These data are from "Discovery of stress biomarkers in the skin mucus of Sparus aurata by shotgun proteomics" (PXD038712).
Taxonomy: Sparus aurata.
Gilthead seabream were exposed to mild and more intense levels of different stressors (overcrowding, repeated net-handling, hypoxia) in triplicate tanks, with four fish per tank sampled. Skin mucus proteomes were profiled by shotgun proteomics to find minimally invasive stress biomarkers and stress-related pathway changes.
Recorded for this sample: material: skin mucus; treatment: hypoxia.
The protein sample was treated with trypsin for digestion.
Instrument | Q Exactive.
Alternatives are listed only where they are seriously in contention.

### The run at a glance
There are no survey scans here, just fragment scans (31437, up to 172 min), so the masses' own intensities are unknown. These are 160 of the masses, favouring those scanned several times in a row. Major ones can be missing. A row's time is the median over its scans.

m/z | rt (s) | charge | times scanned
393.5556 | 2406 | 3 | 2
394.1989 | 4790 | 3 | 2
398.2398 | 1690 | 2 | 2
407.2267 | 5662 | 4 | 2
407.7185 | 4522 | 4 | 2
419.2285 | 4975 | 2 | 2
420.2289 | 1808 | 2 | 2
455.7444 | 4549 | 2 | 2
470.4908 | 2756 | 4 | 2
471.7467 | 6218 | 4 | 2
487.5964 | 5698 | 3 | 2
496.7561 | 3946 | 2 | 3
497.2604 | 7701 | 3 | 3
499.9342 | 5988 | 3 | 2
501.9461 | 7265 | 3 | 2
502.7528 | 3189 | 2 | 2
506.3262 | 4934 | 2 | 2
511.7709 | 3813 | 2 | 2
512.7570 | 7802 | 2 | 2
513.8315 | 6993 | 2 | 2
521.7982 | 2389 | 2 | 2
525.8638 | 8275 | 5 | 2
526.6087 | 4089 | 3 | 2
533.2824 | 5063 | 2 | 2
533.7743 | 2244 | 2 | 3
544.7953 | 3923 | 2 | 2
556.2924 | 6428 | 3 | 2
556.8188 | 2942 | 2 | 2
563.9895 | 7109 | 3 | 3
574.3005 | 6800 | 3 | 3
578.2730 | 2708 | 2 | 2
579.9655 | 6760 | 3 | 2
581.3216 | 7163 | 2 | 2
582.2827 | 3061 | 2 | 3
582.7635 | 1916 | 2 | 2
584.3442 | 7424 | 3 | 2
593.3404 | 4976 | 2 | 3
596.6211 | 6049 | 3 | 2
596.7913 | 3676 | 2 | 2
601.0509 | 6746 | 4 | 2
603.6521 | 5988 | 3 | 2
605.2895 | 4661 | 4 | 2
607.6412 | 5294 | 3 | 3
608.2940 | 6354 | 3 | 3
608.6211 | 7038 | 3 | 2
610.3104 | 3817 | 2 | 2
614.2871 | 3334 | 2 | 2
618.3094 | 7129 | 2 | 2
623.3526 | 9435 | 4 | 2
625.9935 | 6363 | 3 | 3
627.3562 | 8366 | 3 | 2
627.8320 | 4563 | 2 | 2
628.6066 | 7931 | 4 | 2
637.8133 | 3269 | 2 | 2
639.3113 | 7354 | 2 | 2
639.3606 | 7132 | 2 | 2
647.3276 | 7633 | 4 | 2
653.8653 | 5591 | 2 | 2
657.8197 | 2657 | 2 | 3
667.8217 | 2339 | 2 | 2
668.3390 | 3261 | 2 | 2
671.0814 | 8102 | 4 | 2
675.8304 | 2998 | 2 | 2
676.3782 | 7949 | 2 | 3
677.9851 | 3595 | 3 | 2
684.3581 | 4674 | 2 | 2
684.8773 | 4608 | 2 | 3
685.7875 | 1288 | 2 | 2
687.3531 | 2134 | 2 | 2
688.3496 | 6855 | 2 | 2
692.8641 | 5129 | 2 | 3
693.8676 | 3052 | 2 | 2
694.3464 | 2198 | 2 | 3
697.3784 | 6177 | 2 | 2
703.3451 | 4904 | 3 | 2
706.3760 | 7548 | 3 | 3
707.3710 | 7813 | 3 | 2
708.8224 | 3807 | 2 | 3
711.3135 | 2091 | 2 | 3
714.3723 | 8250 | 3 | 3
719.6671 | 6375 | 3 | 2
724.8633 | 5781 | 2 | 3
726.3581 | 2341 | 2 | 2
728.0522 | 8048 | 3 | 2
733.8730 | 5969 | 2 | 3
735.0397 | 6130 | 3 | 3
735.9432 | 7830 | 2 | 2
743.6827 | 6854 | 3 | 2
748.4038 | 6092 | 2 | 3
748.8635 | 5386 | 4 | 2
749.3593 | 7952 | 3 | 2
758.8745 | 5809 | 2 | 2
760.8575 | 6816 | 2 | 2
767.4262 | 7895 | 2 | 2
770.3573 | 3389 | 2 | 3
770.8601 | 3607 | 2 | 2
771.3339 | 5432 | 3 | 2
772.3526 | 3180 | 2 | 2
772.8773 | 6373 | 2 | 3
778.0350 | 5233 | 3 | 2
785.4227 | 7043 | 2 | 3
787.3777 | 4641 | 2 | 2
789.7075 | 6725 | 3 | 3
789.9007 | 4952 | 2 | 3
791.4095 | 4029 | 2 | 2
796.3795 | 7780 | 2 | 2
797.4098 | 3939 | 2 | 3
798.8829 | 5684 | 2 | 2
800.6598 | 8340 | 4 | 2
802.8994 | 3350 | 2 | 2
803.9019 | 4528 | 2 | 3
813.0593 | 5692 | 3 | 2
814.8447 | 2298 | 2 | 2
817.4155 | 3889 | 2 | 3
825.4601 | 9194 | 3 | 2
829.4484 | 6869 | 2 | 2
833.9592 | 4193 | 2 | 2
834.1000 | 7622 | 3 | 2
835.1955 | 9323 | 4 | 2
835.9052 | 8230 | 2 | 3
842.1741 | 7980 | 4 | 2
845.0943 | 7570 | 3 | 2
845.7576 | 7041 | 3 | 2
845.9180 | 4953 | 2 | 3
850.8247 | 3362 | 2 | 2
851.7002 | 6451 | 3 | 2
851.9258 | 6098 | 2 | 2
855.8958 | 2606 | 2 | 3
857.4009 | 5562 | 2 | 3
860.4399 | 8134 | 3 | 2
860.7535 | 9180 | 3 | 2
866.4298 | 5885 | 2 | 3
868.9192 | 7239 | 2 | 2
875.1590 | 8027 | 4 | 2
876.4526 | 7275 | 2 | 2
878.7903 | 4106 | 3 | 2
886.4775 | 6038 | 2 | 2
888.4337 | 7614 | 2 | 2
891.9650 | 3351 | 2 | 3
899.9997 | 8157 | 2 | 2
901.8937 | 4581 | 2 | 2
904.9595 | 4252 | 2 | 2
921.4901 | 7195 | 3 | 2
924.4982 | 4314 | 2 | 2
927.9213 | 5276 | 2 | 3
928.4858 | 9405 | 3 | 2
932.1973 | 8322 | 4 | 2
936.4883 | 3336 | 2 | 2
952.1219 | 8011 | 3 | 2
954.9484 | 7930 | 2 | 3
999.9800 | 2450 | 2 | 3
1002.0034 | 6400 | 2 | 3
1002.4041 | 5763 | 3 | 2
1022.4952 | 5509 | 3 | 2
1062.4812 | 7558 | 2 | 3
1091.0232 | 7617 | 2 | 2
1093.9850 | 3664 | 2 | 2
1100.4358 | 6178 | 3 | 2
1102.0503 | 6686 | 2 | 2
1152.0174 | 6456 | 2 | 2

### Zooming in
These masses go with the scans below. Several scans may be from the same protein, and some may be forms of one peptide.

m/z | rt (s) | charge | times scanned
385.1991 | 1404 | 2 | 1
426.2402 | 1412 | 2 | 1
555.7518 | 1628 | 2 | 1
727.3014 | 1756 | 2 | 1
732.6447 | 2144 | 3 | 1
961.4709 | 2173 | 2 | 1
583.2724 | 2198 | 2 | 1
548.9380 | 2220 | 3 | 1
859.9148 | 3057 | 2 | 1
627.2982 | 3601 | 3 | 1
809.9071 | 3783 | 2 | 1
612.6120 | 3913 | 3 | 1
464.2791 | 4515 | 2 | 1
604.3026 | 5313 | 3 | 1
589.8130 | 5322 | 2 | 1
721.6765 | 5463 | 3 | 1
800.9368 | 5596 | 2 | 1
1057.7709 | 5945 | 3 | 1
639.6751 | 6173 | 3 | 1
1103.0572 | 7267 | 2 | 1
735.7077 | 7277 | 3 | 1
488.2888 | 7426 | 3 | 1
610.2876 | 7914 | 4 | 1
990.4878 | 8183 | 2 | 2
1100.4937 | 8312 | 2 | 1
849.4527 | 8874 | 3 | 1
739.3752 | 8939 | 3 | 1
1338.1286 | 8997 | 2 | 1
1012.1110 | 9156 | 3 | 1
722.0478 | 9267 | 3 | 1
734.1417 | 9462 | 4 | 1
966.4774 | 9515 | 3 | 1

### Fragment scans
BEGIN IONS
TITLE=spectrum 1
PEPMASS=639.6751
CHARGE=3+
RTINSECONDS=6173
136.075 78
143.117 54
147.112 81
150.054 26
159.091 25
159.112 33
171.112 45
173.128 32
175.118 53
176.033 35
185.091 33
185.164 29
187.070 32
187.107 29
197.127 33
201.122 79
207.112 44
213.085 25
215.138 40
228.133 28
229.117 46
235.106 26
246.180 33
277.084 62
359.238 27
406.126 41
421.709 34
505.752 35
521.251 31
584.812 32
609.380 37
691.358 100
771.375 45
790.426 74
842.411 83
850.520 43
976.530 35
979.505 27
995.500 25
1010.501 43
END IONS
Likeliest peptide: DARPPSFAVSVVGLSGTEK 90%
Fragment matches: 147.112 [y1]; 187.070 [b2]; 421.709 [b8++]; 505.752 [b10-H2O++]; 521.251 [y5]; 691.358 [y7]; 771.375 [b7]; 790.426 [y8]; 842.411 [b8]; 976.530 [y10]; 1010.501 [b10-H2O]

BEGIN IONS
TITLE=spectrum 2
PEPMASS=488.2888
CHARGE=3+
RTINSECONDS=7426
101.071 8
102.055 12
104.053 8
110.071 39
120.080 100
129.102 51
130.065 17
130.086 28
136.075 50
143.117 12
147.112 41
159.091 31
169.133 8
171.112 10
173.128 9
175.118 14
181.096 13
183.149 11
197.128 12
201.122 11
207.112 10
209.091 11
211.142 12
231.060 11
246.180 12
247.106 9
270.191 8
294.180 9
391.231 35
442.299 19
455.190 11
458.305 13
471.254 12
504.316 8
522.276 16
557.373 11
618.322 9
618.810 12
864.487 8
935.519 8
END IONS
Likeliest peptide: LRHDWSILPVVK 99%
Fragment matches: 110.071 [imm. H]; 129.102 [y1-H2O]; 130.086 [y1-NH3]; 147.112 [y1]; 159.091 [imm. W]; 173.128 [y3++]; 246.180 [y2]; 270.191 [b2]; 442.299 [y4]; 522.276 [b4]

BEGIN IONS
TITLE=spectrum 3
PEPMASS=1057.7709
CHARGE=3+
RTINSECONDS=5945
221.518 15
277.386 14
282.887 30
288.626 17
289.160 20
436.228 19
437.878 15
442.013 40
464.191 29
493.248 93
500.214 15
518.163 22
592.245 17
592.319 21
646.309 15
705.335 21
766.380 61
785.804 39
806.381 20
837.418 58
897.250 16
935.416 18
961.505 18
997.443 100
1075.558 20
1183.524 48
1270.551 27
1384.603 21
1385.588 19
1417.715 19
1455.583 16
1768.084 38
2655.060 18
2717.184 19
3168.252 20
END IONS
Likeliest peptide: YYHQLTEGC[Carbamidomethyl]GNESC[Carbamidomethyl]SNSWC[Carbamidomethyl]ASSVGFNR picked at isotope +1 95%
Fragment matches: 289.160 [y2]; 436.228 [y3]; 464.191 [b3]; 493.248 [y4]; 592.245 [b4]; 592.319 [y5]; 705.335 [b5]; 766.380 [y7]; 806.381 [b6]; 837.418 [y8]; 935.416 [b7]; 997.443 [y9]; 1183.524 [y10]; 1270.551 [y11]; 1384.603 [y12]

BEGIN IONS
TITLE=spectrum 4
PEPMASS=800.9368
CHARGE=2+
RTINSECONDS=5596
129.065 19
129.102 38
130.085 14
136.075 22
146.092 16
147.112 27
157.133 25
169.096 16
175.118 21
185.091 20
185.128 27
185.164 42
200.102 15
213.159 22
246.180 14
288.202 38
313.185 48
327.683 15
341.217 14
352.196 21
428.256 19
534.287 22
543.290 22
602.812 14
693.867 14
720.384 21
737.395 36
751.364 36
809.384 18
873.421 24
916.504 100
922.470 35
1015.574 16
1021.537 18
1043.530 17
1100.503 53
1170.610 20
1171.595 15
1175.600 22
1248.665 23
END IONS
Likeliest peptide: LAQLC[Carbamidomethyl]VPVSVSVNSK 99%
Fragment matches: 129.102 [y1-H2O]; 130.085 [y1-NH3]; 147.112 [y1]; 157.133 [a2]; 185.128 [b2]; 313.185 [b3]; 534.287 [y5]; 720.384 [y7]; 916.504 [y9]; 1015.574 [y10]; 1175.600 [y11]

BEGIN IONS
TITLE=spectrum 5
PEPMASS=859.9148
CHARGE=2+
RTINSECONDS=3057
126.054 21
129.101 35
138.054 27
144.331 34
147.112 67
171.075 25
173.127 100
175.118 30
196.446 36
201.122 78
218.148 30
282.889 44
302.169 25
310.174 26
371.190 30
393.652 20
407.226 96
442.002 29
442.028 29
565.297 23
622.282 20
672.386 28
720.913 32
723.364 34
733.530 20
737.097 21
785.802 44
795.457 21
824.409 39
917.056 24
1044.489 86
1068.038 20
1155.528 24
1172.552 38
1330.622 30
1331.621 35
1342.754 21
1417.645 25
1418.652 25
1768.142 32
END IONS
Likeliest peptide: SLTSGTQGYTSAGTPYK 99%
Fragment matches: 129.101 [y1-H2O]; 147.112 [y1]; 173.127 [a2]; 201.122 [b2]; 302.169 [b3]; 310.174 [y2]; 371.190 [b4-H2O]; 407.226 [y3]; 565.297 [y5]; 723.364 [y7]; 824.409 [y8]; 1044.489 [y10]; 1155.528 [y11-NH3]; 1172.552 [y11]; 1330.622 [y13]; 1331.621 [y13 isotope]; 1417.645 [y14]; 1418.652 [y14 isotope]

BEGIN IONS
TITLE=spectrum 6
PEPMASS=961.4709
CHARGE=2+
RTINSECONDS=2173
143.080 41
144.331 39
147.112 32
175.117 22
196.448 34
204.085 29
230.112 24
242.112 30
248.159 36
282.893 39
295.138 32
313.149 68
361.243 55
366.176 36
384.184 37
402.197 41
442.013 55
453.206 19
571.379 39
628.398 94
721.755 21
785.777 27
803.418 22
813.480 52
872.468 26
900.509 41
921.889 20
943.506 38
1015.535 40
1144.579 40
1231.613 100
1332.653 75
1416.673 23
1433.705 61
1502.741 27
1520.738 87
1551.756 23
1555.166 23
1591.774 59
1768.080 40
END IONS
Likeliest peptide: AASTASTTSEDSGQGPILTK 99%
Fragment matches: 143.080 [b2]; 147.112 [y1]; 230.112 [b3]; 248.159 [y2]; 313.149 [b4-H2O]; 361.243 [y3]; 384.184 [b5-H2O]; 402.197 [b5]; 571.379 [y5]; 628.398 [y6]; 813.480 [y8]; 900.509 [y9]; 1015.535 [y10]; 1144.579 [y11]; 1231.613 [y12]; 1332.653 [y13]; 1416.673 [y14-NH3]; 1433.705 [y14]; 1520.738 [y15]; 1591.774 [y16]

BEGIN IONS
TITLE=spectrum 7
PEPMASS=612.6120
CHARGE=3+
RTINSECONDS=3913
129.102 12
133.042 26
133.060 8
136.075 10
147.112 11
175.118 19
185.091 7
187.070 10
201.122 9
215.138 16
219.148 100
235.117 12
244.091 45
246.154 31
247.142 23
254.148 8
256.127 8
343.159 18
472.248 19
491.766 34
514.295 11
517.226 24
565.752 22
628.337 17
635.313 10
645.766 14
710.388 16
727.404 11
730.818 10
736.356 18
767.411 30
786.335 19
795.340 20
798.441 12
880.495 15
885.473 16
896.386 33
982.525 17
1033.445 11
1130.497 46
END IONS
Likeliest peptide: FVEGIC[Carbamidomethyl]PHC[Carbamidomethyl]TYPEAR 99%
Fragment matches: 133.042 [imm. C(cam)]; 136.075 [imm. Y]; 175.118 [y1]; 187.070 [internal EG]; 219.148 [a2]; 235.117 [internal PH]; 246.154 [y2]; 247.142 [b2]; 472.248 [y4]; 517.226 [y8++]; 565.752 [y9++]; 635.313 [y5]; 645.766 [y10++]; 730.818 [y12++]; 736.356 [y6]; 786.335 [y13-H2O++]; 795.340 [y13++]; 896.386 [y7]; 1033.445 [y8]; 1130.497 [y9]
Probable second peptide in the scan: ELPSAVNPELR, charge 2, m/z 612.83; its peaks: 514.295 [y4]; 628.337 [y5]; 727.404 [y6]; 798.441 [y7]; 885.473 [y8]; 982.525 [y9]

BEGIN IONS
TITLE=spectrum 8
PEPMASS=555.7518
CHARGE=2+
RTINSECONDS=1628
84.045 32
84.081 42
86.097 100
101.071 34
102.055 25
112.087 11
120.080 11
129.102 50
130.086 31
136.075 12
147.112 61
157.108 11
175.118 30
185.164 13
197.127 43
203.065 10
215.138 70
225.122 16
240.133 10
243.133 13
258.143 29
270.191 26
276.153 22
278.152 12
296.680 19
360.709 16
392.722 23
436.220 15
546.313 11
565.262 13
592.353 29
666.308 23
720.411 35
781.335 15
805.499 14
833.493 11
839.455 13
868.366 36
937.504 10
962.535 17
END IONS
Likeliest peptide: ELSDTESAMK 99%
Fragment matches: 84.045 [imm. E-H2O]; 84.081 [imm. K-NH3]; 86.097 [imm. L/I]; 102.055 [a1]; 129.102 [y1-H2O]; 130.086 [y1-NH3]; 147.112 [y1]; 203.065 [internal SD]; 215.138 [a2]; 225.122 [b2-H2O]; 243.133 [b2]; 278.152 [y2]; 436.220 [y4]; 565.262 [y5]; 666.308 [y6]; 781.335 [y7]; 868.366 [y8]
Probable second peptide in the scan: RLPPQQIEK, charge 2, m/z 554.83; its peaks: 270.191 [b2]; 276.153 [y2]; 592.353 [b5]; 720.411 [b6]; 833.493 [b7]; 839.455 [y7]; 962.535 [b8]

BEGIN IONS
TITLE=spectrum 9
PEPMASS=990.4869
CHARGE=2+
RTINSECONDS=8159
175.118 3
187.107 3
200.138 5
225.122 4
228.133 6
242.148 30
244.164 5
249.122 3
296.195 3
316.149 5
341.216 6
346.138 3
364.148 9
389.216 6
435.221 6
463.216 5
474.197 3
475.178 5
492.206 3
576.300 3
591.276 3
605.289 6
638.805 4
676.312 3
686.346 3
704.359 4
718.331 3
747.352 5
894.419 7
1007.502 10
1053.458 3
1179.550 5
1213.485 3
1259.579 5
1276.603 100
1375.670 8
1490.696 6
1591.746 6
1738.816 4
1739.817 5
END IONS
Likeliest peptide: LQFTDVPGDIFANQC[Carbamidomethyl]VR 99%
Fragment matches: 175.118 [y1]; 225.122 [b2-NH3]; 242.148 [b2]; 249.122 [internal FT]; 316.149 [internal TDV]; 346.138 [internal FTD-H2O]; 364.148 [internal FTD]; 389.216 [b3]; 463.216 [internal FTDV]; 492.206 [internal QFTD]; 605.289 [b5]; 638.805 [y11++]; 676.312 [y5]; 686.346 [b6-H2O]; 704.359 [b6]; 747.352 [y6]; 894.419 [y7]; 1007.502 [y8]; 1179.550 [y10]; 1259.579 [y11-NH3]; 1276.603 [y11]; 1375.670 [y12]; 1490.696 [y13]; 1591.746 [y14]; 1738.816 [y15]; 1739.817 [y15 isotope]
Probable second peptide in the scan: NLLQGELC[Carbamidomethyl]GFMTGSNDPK, charge 2, m/z 990.96; its peaks: 228.133 [b2]; 244.164 [y2]; 341.216 [b3]; 718.331 [y7]; 1053.458 [y10]; 1213.485 [y11]

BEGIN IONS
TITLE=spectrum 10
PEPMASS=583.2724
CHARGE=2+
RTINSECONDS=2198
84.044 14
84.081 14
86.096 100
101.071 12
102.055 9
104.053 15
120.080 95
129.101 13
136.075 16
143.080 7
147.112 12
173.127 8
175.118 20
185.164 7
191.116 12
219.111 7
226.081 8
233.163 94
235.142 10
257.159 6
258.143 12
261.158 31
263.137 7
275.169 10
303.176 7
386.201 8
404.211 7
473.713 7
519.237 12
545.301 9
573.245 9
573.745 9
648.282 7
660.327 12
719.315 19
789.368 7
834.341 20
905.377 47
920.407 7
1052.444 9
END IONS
Likeliest peptide: LFADAEDEQK 99%
Fragment matches: 84.044 [imm. E-H2O]; 84.081 [imm. K-NH3]; 86.096 [imm. L/I]; 101.071 [imm. Q]; 102.055 [imm. E]; 120.080 [imm. F]; 129.101 [y1-H2O]; 147.112 [y1]; 191.116 [internal FA-CO]; 219.111 [internal FA]; 233.163 [a2]; 257.159 [y2-H2O]; 258.143 [y2-NH3]; 261.158 [b2]; 275.169 [y2]; 386.201 [y3-H2O]; 404.211 [y3]; 519.237 [y4]; 648.282 [y5]; 719.315 [y6]; 834.341 [y7]; 905.377 [y8]; 1052.444 [y9]
Probable second peptide in the scan: QDMEDEIQR, charge 2, m/z 582.25; its peaks: 175.118 [y1]; 303.176 [y2]; 545.301 [y4]; 660.327 [y5]; 789.368 [y6]; 920.407 [y7]

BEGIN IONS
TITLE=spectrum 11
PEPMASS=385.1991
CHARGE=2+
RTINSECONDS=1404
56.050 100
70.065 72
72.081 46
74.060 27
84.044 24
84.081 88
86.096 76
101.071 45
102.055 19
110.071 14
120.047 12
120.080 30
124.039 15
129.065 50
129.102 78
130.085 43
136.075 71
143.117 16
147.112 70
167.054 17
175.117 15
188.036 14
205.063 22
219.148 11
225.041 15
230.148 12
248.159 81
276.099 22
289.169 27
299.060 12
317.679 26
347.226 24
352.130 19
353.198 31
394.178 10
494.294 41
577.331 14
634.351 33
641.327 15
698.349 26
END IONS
Likeliest peptide: AGM[Oxidation]FVTK 99%
Fragment matches: 72.081 [imm. V]; 74.060 [imm. T]; 84.081 [imm. K-NH3]; 101.071 [a2]; 120.080 [imm. F]; 129.065 [b2]; 129.102 [y1-H2O]; 130.085 [y1-NH3]; 147.112 [y1]; 230.148 [y2-H2O]; 248.159 [y2]; 276.099 [b3]; 347.226 [y3]; 352.130 [internal GM[Oxidation]F]; 353.198 [precursor-CH4SO++]; 394.178 [internal M[Oxidation]FV]; 494.294 [y4]; 577.331 [y5-CH4SO]; 634.351 [y6-CH4SO]; 641.327 [y5]; 698.349 [y6]

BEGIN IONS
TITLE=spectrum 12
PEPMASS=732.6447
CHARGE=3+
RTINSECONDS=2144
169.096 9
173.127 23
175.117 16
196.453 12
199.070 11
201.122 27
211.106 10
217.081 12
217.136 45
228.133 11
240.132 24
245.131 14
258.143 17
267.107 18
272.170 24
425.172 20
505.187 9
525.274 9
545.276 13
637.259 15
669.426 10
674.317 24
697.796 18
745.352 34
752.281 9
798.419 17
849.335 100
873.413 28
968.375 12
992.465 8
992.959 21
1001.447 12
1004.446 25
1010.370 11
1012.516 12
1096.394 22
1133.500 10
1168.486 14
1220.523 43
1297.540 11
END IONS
Likeliest peptide: GTVVNSQDAEVSC[Carbamidomethyl]PDNC[Carbamidomethyl]ESK 90%
Fragment matches: 240.132 [b3-H2O]; 258.143 [b3]; 425.172 [y7++]; 505.187 [y8++]; 637.259 [y5]; 752.281 [y6]; 849.335 [y7]; 1001.447 [b10]; 1096.394 [y9]

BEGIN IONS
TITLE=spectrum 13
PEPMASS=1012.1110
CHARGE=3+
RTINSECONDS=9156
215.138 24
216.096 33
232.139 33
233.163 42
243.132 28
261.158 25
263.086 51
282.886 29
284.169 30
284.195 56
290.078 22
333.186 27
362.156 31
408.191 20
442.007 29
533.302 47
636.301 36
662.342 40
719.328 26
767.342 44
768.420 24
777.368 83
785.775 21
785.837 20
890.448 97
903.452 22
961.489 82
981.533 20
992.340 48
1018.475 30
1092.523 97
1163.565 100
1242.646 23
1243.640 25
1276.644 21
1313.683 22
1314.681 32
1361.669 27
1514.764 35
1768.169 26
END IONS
Likeliest peptide: MMVYLEPSSDNMAC[Carbamidomethyl]EIAMALDESLTGR 99%
Fragment matches: 215.138 [internal LT]; 232.139 [y2]; 243.132 [internal LE]; 263.086 [b2]; 290.078 [internal C[Carbamidomethyl]E]; 333.186 [y3]; 362.156 [b3]; 533.302 [y5]; 662.342 [y6]; 767.342 [b6]; 777.368 [y7]; 890.448 [y8]; 961.489 [y9]; 1092.523 [y10]; 1163.565 [y11]; 1276.644 [y12]
Probable second peptide in the scan: GLLFLETSALASTNVEAAFNNVLEEIHK, charge 3, m/z 1010.87; its peaks: 284.169 [y2]; 284.195 [b3]; 768.420 [y6]; 981.533 [y8]; 1242.646 [y10]; 1313.683 [y11]

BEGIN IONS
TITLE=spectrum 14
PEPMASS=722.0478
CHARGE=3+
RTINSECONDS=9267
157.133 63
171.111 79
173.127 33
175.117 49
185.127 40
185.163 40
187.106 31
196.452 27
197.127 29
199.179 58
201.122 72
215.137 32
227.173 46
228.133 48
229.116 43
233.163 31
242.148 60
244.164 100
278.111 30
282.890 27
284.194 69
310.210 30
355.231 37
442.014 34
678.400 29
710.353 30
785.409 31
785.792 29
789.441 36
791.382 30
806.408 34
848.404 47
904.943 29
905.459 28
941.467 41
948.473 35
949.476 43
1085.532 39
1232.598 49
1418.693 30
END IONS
Likeliest peptide: no confident match

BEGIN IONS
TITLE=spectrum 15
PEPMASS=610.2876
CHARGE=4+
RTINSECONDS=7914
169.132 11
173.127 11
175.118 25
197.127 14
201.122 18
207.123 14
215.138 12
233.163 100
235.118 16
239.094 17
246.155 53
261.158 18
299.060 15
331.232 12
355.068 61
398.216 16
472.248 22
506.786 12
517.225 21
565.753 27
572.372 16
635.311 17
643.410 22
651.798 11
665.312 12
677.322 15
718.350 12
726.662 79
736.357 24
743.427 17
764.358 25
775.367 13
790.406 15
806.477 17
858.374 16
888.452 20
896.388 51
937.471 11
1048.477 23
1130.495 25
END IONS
Against scan 7, this peptide measures about 602.31 Da heavier. Shared peaks include scan 7's y2, y4, y5, y6, y7, y8++, y9 and y9++.
Likeliest peptide: FLADRFVEGIC[Carbamidomethyl]PHC[Carbamidomethyl]TYPEAR 99%
Fragment matches: 175.118 [y1]; 207.123 [internal PH-CO]; 233.163 [a2]; 235.118 [internal PH]; 246.155 [y2]; 261.158 [b2]; 472.248 [y4]; 517.225 [y8++]; 565.753 [y9++]; 635.311 [y5]; 718.350 [y6-H2O]; 726.662 [y18+++]; 736.357 [y6]; 764.358 [y19+++]; 896.388 [y7]; 1130.495 [y9]

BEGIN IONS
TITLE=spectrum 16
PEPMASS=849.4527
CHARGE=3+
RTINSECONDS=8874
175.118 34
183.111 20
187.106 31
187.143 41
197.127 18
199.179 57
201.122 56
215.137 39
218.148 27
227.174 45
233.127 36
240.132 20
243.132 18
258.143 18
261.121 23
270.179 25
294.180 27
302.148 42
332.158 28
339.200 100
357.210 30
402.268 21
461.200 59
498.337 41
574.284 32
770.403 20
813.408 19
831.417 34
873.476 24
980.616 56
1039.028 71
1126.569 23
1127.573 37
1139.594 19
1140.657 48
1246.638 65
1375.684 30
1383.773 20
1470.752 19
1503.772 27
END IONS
Likeliest peptide: GVISLPYAEIKEPFEGWLDLAAK 90%
Fragment matches: 201.122 [y2-NH3]; 218.148 [y2]; 270.179 [b3]; 332.158 [internal PYA]; 339.200 [b4-H2O]; 357.210 [b4]; 402.268 [y4]; 461.200 [internal PYAE]; 574.284 [internal PYAEI]; 873.476 [y8]; 1039.028 [y18++]; 1246.638 [y11]; 1375.684 [y12]; 1503.772 [y13]

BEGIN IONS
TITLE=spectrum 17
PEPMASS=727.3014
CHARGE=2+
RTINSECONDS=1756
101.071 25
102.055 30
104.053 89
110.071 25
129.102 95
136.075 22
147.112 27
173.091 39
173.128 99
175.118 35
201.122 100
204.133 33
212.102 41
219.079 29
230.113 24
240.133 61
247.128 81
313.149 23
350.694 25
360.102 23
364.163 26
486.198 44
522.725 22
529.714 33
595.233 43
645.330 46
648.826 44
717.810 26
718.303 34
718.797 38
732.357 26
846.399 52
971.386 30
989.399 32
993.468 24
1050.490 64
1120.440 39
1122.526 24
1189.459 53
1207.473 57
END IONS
Likeliest peptide: EKKEDDEDMSLD 90%
Fragment matches: 102.055 [a1]; 104.053 [imm. M]; 240.133 [b2-H2O]; 247.128 [y2]; 360.102 [internal EDD]; 364.163 [b6-H2O++]; 486.198 [b8-H2O++]; 595.233 [b10-H2O++]; 718.303 [precursor-H2O++]; 718.797 [precursor-NH3++]; 971.386 [b8-H2O]; 989.399 [b8]; 1120.440 [b9]; 1189.459 [b10-H2O]; 1207.473 [b10]

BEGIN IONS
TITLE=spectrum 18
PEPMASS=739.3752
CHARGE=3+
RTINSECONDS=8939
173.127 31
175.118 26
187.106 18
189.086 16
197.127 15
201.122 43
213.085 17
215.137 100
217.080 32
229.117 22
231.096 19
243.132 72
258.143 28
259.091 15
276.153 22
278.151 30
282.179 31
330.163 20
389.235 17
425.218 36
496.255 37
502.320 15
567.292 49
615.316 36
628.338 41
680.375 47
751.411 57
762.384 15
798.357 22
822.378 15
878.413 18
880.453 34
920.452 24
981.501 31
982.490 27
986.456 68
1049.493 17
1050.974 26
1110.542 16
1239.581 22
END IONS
Likeliest peptide: VSLYNSITVEETEALAAFMK 99%
Fragment matches: 187.106 [b2]; 278.151 [y2]; 282.179 [b3-H2O]; 330.163 [internal TVE]; 425.218 [y3]; 496.255 [y4]; 567.292 [y5]; 680.375 [y6]; 751.411 [y7]; 880.453 [y8]; 981.501 [y9]; 1110.542 [y10]; 1239.581 [y11]

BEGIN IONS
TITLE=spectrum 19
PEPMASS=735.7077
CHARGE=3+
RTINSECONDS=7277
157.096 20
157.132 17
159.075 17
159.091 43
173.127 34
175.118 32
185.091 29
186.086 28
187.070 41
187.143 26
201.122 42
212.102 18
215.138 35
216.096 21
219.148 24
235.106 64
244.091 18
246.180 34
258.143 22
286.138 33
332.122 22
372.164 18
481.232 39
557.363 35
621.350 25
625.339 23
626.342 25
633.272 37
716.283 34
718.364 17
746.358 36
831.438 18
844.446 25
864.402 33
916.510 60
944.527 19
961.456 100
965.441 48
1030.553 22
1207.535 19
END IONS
Likeliest peptide: GEVAYIDGQVLVPPGYGEDVK 90%
Fragment matches: 159.075 [a2]; 187.070 [b2]; 246.180 [y2]; 258.143 [a3]; 286.138 [b3]; 481.232 [y9++]; 864.402 [y8]; 961.456 [y9]

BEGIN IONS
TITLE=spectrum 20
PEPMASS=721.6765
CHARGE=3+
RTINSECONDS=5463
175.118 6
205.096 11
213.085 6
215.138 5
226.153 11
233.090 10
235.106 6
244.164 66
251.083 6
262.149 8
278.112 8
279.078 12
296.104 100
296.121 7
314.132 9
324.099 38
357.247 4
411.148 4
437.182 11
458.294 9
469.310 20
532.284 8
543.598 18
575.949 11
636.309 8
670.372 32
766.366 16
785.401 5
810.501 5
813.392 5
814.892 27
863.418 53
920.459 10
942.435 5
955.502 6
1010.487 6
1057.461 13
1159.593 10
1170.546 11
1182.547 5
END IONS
Likeliest peptide: C[Carbamidomethyl]YITSQNHGFAVDPDTLPK 99%
Fragment matches: 205.096 [internal GF]; 213.085 [internal DP]; 215.138 [internal IT]; 226.153 [y2-H2O]; 244.164 [y2]; 296.104 [a2]; 296.121 [internal PDT-H2O]; 314.132 [internal PDT]; 324.099 [b2]; 357.247 [y3]; 437.182 [b3]; 458.294 [y4]; 670.372 [y6]; 785.401 [y7]; 813.392 [y15++]; 920.459 [y17++]; 955.502 [y9]; 1159.593 [y11]

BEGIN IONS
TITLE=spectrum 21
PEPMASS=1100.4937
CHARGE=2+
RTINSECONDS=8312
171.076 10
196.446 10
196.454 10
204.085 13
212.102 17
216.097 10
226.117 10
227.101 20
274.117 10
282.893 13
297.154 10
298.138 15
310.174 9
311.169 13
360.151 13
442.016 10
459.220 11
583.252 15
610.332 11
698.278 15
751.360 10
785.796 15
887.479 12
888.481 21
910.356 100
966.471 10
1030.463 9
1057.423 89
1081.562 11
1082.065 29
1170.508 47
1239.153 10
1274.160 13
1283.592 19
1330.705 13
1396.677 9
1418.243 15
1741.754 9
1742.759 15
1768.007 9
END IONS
Likeliest peptide: TSGNVDDDLIIFPDDC[Carbamidomethyl]EFK 99%
Fragment matches: 171.076 [b2-H2O]; 360.151 [b4]; 459.220 [b5]; 583.252 [y4]; 698.278 [y5]; 910.356 [y7]; 1030.463 [b10]; 1057.423 [y8]; 1170.508 [y9]; 1283.592 [y10]; 1396.677 [y11]; 1741.754 [y14]; 1742.759 [y14 isotope]

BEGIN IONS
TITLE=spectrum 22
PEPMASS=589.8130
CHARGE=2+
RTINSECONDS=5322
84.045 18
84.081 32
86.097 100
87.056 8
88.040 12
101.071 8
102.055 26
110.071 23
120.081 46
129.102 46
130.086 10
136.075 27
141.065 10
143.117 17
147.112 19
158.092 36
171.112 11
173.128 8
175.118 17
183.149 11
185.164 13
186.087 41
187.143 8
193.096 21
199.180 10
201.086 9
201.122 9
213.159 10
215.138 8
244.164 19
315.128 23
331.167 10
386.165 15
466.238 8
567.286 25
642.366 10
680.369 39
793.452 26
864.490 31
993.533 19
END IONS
Likeliest peptide: NAEAILTSGFR 99%
Fragment matches: 84.045 [imm. E-H2O]; 86.097 [imm. L/I]; 87.056 [a1]; 102.055 [imm. E]; 120.081 [imm. F]; 158.092 [a2]; 175.118 [y1]; 186.087 [b2]; 187.143 [internal LT-CO]; 201.086 [internal AE]; 215.138 [internal LT]; 315.128 [b3]; 386.165 [b4]; 466.238 [y4]; 567.286 [y5]; 680.369 [y6]; 793.452 [y7]; 864.490 [y8]; 993.533 [y9]

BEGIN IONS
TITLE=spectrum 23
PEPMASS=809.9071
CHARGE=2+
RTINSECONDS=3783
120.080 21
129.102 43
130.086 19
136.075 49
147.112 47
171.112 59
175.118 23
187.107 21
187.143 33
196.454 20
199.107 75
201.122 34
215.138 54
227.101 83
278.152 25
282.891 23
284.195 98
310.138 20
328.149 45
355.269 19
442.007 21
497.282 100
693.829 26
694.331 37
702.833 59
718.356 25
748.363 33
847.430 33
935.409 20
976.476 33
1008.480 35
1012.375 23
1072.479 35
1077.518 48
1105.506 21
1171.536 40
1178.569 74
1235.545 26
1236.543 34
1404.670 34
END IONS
Likeliest peptide: ITPETTEVEQNVMK 99%
Fragment matches: 129.102 [y1-H2O]; 130.086 [y1-NH3]; 147.112 [y1]; 171.112 [internal TP-CO]; 187.143 [a2]; 199.107 [internal TP]; 215.138 [b2]; 227.101 [internal PE]; 278.152 [y2]; 284.195 [a3]; 310.138 [internal TPE-H2O]; 328.149 [internal TPE]; 693.829 [y12-H2O++]; 694.331 [y12-H2O++ isotope]; 702.833 [y12++]; 748.363 [y6]; 847.430 [y7]; 976.476 [y8]; 1077.518 [y9]; 1178.569 [y10]; 1404.670 [y12]

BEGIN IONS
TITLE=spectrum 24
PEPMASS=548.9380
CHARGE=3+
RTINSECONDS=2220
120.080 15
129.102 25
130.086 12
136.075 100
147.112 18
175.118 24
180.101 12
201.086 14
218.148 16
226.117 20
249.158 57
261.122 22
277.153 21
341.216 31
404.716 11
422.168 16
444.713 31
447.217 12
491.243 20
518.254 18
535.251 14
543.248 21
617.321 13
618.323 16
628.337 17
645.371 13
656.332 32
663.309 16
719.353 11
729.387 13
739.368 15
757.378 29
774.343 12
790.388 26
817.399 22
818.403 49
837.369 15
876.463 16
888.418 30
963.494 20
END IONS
Likeliest peptide: AREEGLTPQQIC[Carbamidomethyl]DK 99%
Fragment matches: 129.102 [y1-H2O]; 130.086 [y1-NH3]; 147.112 [y1]; 422.168 [y3]; 444.713 [y7++]; 535.251 [y4]; 543.248 [b5]; 628.337 [a6]; 656.332 [b6]; 663.309 [y5]; 729.387 [a7]; 739.368 [b7-H2O]; 757.378 [b7]; 774.343 [y6-NH3]; 888.418 [y7]

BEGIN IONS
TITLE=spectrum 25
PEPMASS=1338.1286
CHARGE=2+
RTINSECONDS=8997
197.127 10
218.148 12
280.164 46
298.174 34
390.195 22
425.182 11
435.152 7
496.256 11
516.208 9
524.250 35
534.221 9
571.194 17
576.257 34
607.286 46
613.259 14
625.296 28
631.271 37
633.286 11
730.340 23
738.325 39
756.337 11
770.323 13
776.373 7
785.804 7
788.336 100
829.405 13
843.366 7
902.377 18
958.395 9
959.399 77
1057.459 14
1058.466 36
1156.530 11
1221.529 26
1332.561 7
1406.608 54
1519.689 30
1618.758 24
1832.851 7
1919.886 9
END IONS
Likeliest peptide: C[Pyro-carbamidomethyl]IAPVTMSDVVLGQYVGNPDGEGDAK 70% or none of these 30%
Fragment matches: 197.127 [internal PV]; 218.148 [y2]; 280.164 [internal PVT-H2O]; 298.174 [internal PVT]; 390.195 [y4]; 425.182 [b4]; 435.152 [internal TMSD]; 496.256 [a5]; 524.250 [b5]; 571.194 [internal PDGEGD]; 576.257 [y6]; 607.286 [b6-H2O]; 625.296 [b6]; 631.271 [internal PVTMSD]; 738.325 [b7-H2O]; 756.337 [b7]; 770.323 [y8-H2O]; 788.336 [y8]; 843.366 [b8]; 902.377 [y9]; 958.395 [b9]; 959.399 [y10]; 1057.459 [b10]; 1058.466 [y11]; 1156.530 [b11]; 1221.529 [y12]; 1332.561 [y13-NH3]; 1406.608 [y14]; 1519.689 [y15]; 1618.758 [y16]; 1832.851 [y18]; 1919.886 [y19]

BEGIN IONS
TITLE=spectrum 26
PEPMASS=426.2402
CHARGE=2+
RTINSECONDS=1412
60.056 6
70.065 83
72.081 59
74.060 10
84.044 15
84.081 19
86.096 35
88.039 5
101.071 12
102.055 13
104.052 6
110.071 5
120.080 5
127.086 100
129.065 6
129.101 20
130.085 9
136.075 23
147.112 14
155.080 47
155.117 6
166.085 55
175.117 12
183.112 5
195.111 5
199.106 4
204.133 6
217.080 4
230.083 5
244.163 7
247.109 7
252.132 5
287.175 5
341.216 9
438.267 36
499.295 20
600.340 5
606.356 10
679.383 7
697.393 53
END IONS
Likeliest peptide: GPPTPINR 95%
Fragment matches: 70.065 [imm. P]; 74.060 [imm. T]; 86.096 [imm. L/I]; 127.086 [a2]; 155.080 [b2]; 175.117 [y1]; 195.111 [internal PP]; 199.106 [internal PT]; 252.132 [b3]; 499.295 [y4]; 600.340 [y5]; 679.383 [y6-H2O]; 697.393 [y6]

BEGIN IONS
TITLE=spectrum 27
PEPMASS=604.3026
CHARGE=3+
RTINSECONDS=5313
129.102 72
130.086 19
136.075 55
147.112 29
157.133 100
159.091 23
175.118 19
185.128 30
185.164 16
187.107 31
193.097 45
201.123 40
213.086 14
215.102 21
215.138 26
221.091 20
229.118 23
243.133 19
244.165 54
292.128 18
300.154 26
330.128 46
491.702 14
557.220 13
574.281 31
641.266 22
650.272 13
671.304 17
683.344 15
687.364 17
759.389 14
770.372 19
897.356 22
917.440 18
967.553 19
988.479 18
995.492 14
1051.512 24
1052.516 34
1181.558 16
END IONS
Likeliest peptide: NPDTEPGGELLLGGTDPK picked at isotope +1 90%
Fragment matches: 129.102 [y1-H2O]; 130.086 [y1-NH3]; 147.112 [y1]; 244.165 [y2]; 557.220 [b5]; 574.281 [y6]; 683.344 [y14-NH3++]; 687.364 [y7]; 897.356 [b9]

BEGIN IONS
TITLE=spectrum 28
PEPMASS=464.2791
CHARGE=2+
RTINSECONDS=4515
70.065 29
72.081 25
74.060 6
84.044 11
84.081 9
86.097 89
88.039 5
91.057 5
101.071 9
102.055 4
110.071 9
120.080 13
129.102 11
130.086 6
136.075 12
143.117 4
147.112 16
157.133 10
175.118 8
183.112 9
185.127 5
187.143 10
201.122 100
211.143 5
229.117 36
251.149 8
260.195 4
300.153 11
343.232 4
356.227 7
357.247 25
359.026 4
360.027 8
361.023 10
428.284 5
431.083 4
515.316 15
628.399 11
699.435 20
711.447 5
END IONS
Likeliest peptide: DLAISAPLK 99%
Fragment matches: 70.065 [imm. P]; 84.081 [imm. K-NH3]; 86.097 [imm. L/I]; 88.039 [a1]; 129.102 [y1-H2O]; 130.086 [y1-NH3]; 147.112 [y1]; 157.133 [internal LA-CO]; 185.127 [internal LA]; 201.122 [a2]; 211.143 [internal PL]; 229.117 [b2]; 260.195 [y2]; 300.153 [b3]; 357.247 [y3]; 428.284 [y4]; 515.316 [y5]; 628.399 [y6]; 699.435 [y7]

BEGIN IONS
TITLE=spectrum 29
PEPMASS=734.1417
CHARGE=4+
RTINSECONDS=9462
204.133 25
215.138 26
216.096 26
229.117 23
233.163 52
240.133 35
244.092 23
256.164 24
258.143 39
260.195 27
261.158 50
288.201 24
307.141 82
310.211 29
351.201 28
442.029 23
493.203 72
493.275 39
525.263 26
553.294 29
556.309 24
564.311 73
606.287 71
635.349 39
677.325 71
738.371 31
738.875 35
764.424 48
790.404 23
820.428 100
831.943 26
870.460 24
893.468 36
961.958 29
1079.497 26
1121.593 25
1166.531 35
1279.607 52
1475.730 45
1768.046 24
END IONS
Likeliest peptide: AVSVADVVLWAALYPVLSDSSLALGEC[Carbamidomethyl]K 90%
Fragment matches: 240.133 [b3-H2O]; 256.164 [internal AAL]; 258.143 [b3]; 307.141 [y2]; 310.211 [internal PVL]; 493.203 [y4]; 525.263 [b6-H2O]; 606.287 [y5]; 677.325 [y6]; 738.371 [y14++]; 738.875 [y14++ isotope]; 790.404 [y7]; 1079.497 [y10]; 1166.531 [y11]; 1279.607 [y12]; 1475.730 [y14]

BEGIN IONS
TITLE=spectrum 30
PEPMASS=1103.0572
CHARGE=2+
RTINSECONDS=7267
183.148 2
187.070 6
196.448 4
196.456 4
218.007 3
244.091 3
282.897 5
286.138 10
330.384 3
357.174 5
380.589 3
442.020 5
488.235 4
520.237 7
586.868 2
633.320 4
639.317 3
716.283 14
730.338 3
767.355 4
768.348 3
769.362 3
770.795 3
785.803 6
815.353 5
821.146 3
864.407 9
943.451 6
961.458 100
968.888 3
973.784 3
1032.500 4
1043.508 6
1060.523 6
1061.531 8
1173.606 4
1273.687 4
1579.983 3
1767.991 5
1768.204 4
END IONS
Same neutral mass as scan 19, at another charge and at about the same time. Shared peaks include that scan's b2, b3, y8 and y9.
Likeliest peptide: GEVAYIDGQVLVPPGYGEDVK 99%
Fragment matches: 187.070 [b2]; 286.138 [b3]; 357.174 [b4]; 520.237 [b5]; 633.320 [b6]; 730.338 [b7-H2O]; 767.355 [y7]; 864.407 [y8]; 943.451 [y9-H2O]; 961.458 [y9]; 1032.500 [b10]; 1043.508 [y10-NH3]; 1060.523 [y10]; 1061.531 [y10 isotope]; 1173.606 [y11]

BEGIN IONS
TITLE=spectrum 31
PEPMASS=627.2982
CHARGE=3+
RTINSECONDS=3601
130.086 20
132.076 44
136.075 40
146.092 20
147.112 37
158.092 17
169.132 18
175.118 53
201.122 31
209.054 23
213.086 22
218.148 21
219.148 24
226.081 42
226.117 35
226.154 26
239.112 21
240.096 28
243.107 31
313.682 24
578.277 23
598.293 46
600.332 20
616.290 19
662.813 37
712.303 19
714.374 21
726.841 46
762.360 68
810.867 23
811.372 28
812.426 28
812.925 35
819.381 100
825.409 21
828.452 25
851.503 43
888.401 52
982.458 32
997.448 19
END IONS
Likeliest peptide: NQNAQEGRPEEAFFSR 90%
Fragment matches: 158.092 [y1-NH3]; 175.118 [y1]; 226.081 [b2-NH3]; 243.107 [b2]; 598.293 [y10++]; 662.813 [y11++]; 726.841 [y12++]; 762.360 [y13++]; 810.867 [y14-NH3++]; 811.372 [y14-NH3++ isotope]; 819.381 [y14++]; 982.458 [y8]

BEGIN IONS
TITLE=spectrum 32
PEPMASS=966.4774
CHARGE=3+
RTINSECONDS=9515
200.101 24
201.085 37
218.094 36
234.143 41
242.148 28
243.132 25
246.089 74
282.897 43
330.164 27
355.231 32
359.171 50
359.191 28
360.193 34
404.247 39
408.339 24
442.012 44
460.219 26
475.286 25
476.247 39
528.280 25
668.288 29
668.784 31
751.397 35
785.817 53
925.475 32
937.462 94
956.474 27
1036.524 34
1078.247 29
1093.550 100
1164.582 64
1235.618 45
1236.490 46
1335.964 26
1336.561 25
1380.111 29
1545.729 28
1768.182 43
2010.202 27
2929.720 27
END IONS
Likeliest peptide: unknown

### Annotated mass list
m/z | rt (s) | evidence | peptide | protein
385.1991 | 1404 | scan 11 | AGM[Oxidation]FVTK | MARS1
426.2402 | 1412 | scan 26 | GPPTPINR | MTA2
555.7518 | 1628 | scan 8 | ELSDTESAMK | CAD
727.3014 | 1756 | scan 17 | EKKEDDEDMSLD | ADRM1
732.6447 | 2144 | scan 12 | GTVVNSQDAEVSC[Carbamidomethyl]PDNC[Carbamidomethyl]ESK | rbck1
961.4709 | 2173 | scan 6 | AASTASTTSEDSGQGPILTK | Interleukin enhancer binding factor 3a (A0A671XQJ5)
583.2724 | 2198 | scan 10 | LFADAEDEQK | NSF
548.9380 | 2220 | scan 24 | AREEGLTPQQIC[Carbamidomethyl]DK | MARS1
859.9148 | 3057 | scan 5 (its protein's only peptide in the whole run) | SLTSGTQGYTSAGTPYK | FAM168A (rests on one peptide)
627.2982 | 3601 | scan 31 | NQNAQEGRPEEAFFSR | UPF2
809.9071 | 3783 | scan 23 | ITPETTEVEQNVMK | Si:dkey-267n13.1 (A0A671UJQ7)
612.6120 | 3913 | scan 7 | FVEGIC[Carbamidomethyl]PHC[Carbamidomethyl]TYPEAR | MARS1
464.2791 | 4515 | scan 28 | DLAISAPLK | MTA2
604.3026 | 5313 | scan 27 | NPDTEPGGELLLGGTDPK picked at isotope +1 | CTSDb
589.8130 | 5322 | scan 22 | NAEAILTSGFR | Uncharacterized LOC115575854 (A0A671XHW8)
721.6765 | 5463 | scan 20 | C[Carbamidomethyl]YITSQNHGFAVDPDTLPK | CAD
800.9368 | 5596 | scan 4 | LAQLC[Carbamidomethyl]VPVSVSVNSK | rbck1
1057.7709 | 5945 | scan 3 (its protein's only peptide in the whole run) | YYHQLTEGC[Carbamidomethyl]GNESC[Carbamidomethyl]SNSWC[Carbamidomethyl]ASSVGFNR picked at isotope +1 | UBE3A (rests on one peptide)
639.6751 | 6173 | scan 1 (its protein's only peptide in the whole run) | DARPPSFAVSVVGLSGTEK | ARHGAP5 (rests on one peptide)
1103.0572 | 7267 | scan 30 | GEVAYIDGQVLVPPGYGEDVK | CAD
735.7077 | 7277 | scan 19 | GEVAYIDGQVLVPPGYGEDVK | CAD
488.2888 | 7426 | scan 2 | LRHDWSILPVVK | CAD
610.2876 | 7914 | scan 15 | FLADRFVEGIC[Carbamidomethyl]PHC[Carbamidomethyl]TYPEAR | MARS1
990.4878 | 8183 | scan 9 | LQFTDVPGDIFANQC[Carbamidomethyl]VR | G6PD
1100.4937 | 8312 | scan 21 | TSGNVDDDLIIFPDDC[Carbamidomethyl]EFK | ADRM1
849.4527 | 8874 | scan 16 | GVISLPYAEIKEPFEGWLDLAAK | Si:dkey-267n13.1 (A0A671UJQ7)
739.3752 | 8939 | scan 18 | VSLYNSITVEETEALAAFMK | PSAT1
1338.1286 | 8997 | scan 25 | C[Pyro-carbamidomethyl]IAPVTMSDVVLGQYVGNPDGEGDAK (uncertain) | G6PD, if the peptide is right
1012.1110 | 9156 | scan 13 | MMVYLEPSSDNMAC[Carbamidomethyl]EIAMALDESLTGR | a variant or close relative of NAA15
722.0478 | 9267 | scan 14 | unassigned | -
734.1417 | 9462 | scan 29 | AVSVADVVLWAALYPVLSDSSLALGEC[Carbamidomethyl]K | MARS1
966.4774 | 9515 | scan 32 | unassigned | -

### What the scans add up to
- Scans 2, 8, 19, 20 and 30: 4 peptides of Multifunctional protein CAD (CAD, A0A671UB43). These scans cover residues 289-307, 892-903, 1069-1078 and 1793-1813 of its 2224 residues.
- Scans 4 and 12: 2 peptides of RanBP-type and C3HC4-type zinc finger-containing protein 1 (rbck1, A0A671WSP6). These scans cover residues 40-54 and 331-350 of its 525 residues.
- Scans 7, 11, 15, 24 and 29: 5 peptides of Methionine--tRNA ligase, cytoplasmic (MARS1, A0A671Y775). These scans cover residues 137-164, 324-337, 397-416 and 659-665 of its 931 residues.
- Scans 16 and 23: 2 peptides of Si:dkey-267n13.1 (zgc:110239, A0A671UJQ7). These scans cover residues 38-60 and 88-101 of its 553 residues.
- Scans 17 and 21: 2 peptides of ADRM1 26S proteasome ubiquitin receptor (ADRM1, A0A671Z1G5). These scans cover residues 64-82 and 402-413 of its 413 residues.
- Scans 26 and 28: 2 peptides of Metastasis associated 1 family, member 2 (MTA2, A0A671XI21). These scans cover residues 524-532 and 538-545 of its 663 residues.